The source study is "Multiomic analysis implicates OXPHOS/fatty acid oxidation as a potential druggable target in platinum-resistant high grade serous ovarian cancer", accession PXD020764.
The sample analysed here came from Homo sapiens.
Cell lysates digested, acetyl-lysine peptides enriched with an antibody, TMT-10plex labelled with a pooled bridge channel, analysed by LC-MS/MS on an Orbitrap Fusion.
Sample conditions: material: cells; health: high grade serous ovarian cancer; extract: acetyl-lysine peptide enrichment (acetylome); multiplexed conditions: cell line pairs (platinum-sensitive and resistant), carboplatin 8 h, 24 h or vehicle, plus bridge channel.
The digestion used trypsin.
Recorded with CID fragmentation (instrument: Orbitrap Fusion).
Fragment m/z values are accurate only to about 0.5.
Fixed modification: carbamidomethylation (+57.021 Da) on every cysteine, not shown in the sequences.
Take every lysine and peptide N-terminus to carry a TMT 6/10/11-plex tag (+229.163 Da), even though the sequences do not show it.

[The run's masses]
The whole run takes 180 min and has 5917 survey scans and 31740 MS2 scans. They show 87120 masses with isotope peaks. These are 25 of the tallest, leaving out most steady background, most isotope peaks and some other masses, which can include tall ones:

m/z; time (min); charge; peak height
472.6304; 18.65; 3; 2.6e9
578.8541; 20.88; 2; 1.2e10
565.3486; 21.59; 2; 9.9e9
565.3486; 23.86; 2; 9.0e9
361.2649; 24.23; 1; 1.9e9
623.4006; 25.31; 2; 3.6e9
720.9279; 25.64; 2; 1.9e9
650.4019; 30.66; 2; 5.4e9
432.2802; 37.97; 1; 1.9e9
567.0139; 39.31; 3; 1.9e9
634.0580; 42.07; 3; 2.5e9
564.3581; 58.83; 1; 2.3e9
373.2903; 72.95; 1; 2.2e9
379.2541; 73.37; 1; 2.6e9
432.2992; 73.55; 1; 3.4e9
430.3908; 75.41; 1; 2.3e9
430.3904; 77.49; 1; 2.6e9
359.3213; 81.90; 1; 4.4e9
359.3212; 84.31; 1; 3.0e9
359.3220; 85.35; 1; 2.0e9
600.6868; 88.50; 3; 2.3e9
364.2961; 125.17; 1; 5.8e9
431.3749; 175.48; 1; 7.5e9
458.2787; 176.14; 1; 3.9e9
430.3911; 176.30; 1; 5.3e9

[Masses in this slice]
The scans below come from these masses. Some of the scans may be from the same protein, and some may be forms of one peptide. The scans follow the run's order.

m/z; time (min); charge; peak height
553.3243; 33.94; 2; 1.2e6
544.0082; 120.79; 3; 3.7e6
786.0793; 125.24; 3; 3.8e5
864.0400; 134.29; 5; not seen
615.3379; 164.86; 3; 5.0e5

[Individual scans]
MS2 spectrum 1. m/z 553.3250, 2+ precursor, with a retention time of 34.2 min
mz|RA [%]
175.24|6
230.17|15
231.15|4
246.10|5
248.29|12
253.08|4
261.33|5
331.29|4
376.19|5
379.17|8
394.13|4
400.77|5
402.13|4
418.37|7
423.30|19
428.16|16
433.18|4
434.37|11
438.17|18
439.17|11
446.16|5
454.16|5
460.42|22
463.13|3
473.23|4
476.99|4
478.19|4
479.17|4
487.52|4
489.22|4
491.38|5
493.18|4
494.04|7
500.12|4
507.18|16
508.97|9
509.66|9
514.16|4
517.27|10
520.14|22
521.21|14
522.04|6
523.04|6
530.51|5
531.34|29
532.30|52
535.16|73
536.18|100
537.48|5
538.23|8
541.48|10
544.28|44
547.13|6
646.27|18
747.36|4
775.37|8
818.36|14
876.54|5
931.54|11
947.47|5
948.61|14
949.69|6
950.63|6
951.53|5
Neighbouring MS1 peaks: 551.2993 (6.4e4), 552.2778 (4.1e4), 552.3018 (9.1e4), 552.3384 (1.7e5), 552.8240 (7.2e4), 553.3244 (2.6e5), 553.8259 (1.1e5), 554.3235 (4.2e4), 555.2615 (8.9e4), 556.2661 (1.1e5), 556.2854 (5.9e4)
Ion assignments:
y4 460.42
y7 +SVE 775.37
b1 +T 331.29
b3 +SV 517.27
b4 +E 646.27
b5 +T 747.36
b6 +A 818.36
b7 +L 931.54
a3 489.22
precursor-H2O^2+ 544.28
Peptide call: TSVETALR
Est. probability: 0.75
Other contenders: other (0.25)

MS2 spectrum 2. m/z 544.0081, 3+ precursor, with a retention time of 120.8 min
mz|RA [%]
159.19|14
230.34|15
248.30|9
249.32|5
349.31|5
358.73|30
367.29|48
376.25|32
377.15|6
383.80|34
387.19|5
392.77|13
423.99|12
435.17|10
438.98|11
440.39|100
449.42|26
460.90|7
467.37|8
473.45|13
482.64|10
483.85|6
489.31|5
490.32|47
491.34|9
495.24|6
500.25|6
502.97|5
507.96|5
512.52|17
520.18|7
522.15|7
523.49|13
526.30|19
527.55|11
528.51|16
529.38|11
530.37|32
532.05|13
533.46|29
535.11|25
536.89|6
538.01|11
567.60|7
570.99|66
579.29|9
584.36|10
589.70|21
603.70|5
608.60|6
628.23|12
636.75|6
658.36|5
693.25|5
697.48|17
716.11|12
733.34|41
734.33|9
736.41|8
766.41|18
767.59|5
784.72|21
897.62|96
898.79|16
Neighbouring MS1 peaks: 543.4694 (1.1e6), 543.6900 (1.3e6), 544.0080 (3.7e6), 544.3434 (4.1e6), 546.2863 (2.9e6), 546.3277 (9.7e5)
Ion assignments:
y1 +K 376.25
y2 +N 490.32
y4 +WG 733.34
y4^2+ 367.29
y5^2+ +L 423.99
y6^2+ +S 467.37
b3 +LLQ 584.36
b4 +I 697.48
b5^2+ +S 392.77
b6 +L 897.62
b6^2+ 449.42
b8^2+ +WG 570.99
b5-H2O^2+ 383.80
b6-H2O^2+ 440.39
b7-H2O^2+ 533.46
precursor-H2O^3+ 538.01
immonium W 159.19
y1 M+1 377.15
y2 M+1 491.34
y4 M+1 734.33
b6 M+1 898.79
Peptide call: LLQISLWGNK
Est. probability: 0.99

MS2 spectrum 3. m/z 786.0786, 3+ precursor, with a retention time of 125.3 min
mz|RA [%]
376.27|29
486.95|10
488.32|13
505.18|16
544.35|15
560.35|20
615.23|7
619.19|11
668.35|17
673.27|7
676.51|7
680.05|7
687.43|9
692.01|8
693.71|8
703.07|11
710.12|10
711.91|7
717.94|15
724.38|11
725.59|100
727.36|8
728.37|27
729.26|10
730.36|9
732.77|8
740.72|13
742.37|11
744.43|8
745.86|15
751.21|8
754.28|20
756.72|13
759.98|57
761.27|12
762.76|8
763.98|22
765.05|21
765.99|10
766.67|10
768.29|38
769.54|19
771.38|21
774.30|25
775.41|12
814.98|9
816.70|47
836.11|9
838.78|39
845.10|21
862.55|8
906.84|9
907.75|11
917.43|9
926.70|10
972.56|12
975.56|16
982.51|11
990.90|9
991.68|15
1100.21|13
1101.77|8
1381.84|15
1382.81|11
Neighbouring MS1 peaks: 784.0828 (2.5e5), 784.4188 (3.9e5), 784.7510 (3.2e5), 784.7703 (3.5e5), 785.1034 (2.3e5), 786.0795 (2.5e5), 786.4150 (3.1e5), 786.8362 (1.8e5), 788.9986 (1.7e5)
Ion assignments:
y1 +K 376.27
y2 +E 505.18
y3 +Y 668.35
y4 +G 725.59
y5 +L 838.78
y6 +H 975.56
y8^2+ +MM 619.19
y10^2+ +FF 766.67
y11^2+ +P 814.98
b3 +AQD 544.35
b4 +A 615.23
b5 +L 728.37
b7 +PF 972.56
b8^2+ +F 560.35
b10 +MM 1381.84
b11^2+ +H 759.98
b12^2+ +L 816.70
b13^2+ +G 845.10
b14^2+ +Y 926.70
b15^2+ +E 990.90
b13-H2O^2+ 836.11
y2-NH3 or y6^2+ 488.32
b5 M+1 729.26
b10 M+1 1382.81
Peptide call: AQDALPFFMMHLGYEK
Est. probability: 0.99

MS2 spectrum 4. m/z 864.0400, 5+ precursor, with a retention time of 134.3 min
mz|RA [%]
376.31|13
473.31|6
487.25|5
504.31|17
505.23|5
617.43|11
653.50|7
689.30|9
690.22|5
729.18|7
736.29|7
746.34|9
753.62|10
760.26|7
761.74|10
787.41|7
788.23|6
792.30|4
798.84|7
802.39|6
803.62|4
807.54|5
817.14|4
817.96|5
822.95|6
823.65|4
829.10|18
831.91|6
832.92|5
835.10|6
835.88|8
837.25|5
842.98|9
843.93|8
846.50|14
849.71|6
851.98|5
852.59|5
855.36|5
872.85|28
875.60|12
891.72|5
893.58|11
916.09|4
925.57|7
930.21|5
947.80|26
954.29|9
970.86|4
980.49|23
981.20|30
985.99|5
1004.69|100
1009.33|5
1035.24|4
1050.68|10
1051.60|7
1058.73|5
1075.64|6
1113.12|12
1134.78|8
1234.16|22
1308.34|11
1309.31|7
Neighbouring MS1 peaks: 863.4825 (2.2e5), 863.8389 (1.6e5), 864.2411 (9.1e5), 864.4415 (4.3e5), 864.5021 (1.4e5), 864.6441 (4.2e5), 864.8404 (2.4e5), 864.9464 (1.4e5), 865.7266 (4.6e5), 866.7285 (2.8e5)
Ion assignments:
y1 +K 376.31
y2 +Q 504.31
y3 +L 617.43
y4 +E 746.34
y6 +YA 980.49
b10^2+ 807.54
b13^2+ +LPH 981.20
b17^3+ 829.10
b18^2+ +M 1308.34
b18^3+ 872.85
b20^3+ +PQ 947.80
y7-H2O 1075.64
y2 M+1 505.23
Peptide call: WVYHNHIFWTLPHEYCAMPQVAPDLYAELQK via the M+1 peak
Est. probability: 0.95

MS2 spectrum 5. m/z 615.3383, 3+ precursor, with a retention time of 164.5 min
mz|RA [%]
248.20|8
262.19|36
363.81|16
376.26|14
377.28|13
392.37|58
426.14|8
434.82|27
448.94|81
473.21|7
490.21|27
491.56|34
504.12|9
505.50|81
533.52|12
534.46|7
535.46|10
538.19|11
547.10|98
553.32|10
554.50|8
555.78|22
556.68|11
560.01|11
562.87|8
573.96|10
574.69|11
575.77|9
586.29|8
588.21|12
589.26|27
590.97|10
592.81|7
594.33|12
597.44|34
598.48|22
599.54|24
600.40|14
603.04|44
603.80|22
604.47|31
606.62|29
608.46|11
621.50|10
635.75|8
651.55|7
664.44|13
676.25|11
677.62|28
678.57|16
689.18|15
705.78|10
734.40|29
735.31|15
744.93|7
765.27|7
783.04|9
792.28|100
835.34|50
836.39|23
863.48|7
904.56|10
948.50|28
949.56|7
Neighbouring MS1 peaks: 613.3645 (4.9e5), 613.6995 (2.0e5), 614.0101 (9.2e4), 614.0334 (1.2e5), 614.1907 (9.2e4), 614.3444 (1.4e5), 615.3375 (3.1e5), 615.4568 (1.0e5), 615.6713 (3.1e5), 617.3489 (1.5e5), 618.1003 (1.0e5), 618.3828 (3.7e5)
Ion assignments:
y2 +SR 262.19
y4 +LD 490.21
y6 +LM 734.40
y8 +IT 948.50
y10^2+ +GL 560.01
b3 +DLM 589.26
b4^2+ +H 363.81
b5^2+ +G 392.37
b6^2+ +L 448.94
b7^2+ +I 505.50
b8^2+ +T 555.78
b12^2+ 792.28
y4-NH3 473.21
b5-H2O 765.27
b12-H2O^2+ 783.04
y7 or b13^2+ 835.34
y6 M+1 735.31
y8 M+1 949.56
Peptide call: DLMHGLITLMLDSR
Est. probability: 0.99

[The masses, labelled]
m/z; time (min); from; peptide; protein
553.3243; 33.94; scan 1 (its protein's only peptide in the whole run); TSVETALR (uncertain); CAPZA2, if the peptide is right (rests on one peptide)
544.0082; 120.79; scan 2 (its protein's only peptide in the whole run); LLQISLWGNK; ARMT1 (rests on one peptide)
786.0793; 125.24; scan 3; AQDALPFFMMHLGYEK; CKAP5
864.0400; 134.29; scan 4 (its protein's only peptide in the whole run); WVYHNHIFWTLPHEYCAMPQVAPDLYAELQK via the M+1 peak; ARMT1 (rests on one peptide)
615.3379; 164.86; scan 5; DLMHGLITLMLDSR; CKAP5

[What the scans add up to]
- Scans 2 and 4: 2 peptides of Damage-control phosphatase ARMT1 (ARMT1, Q9H993). These scans cover residues 184-193 and 328-358 of its 441 residues.
- Scans 3 and 5: 2 peptides of Cytoskeleton-associated protein 5 (CKAP5, Q14008). These scans cover residues 1038-1053 and 1641-1654 of its 2032 residues.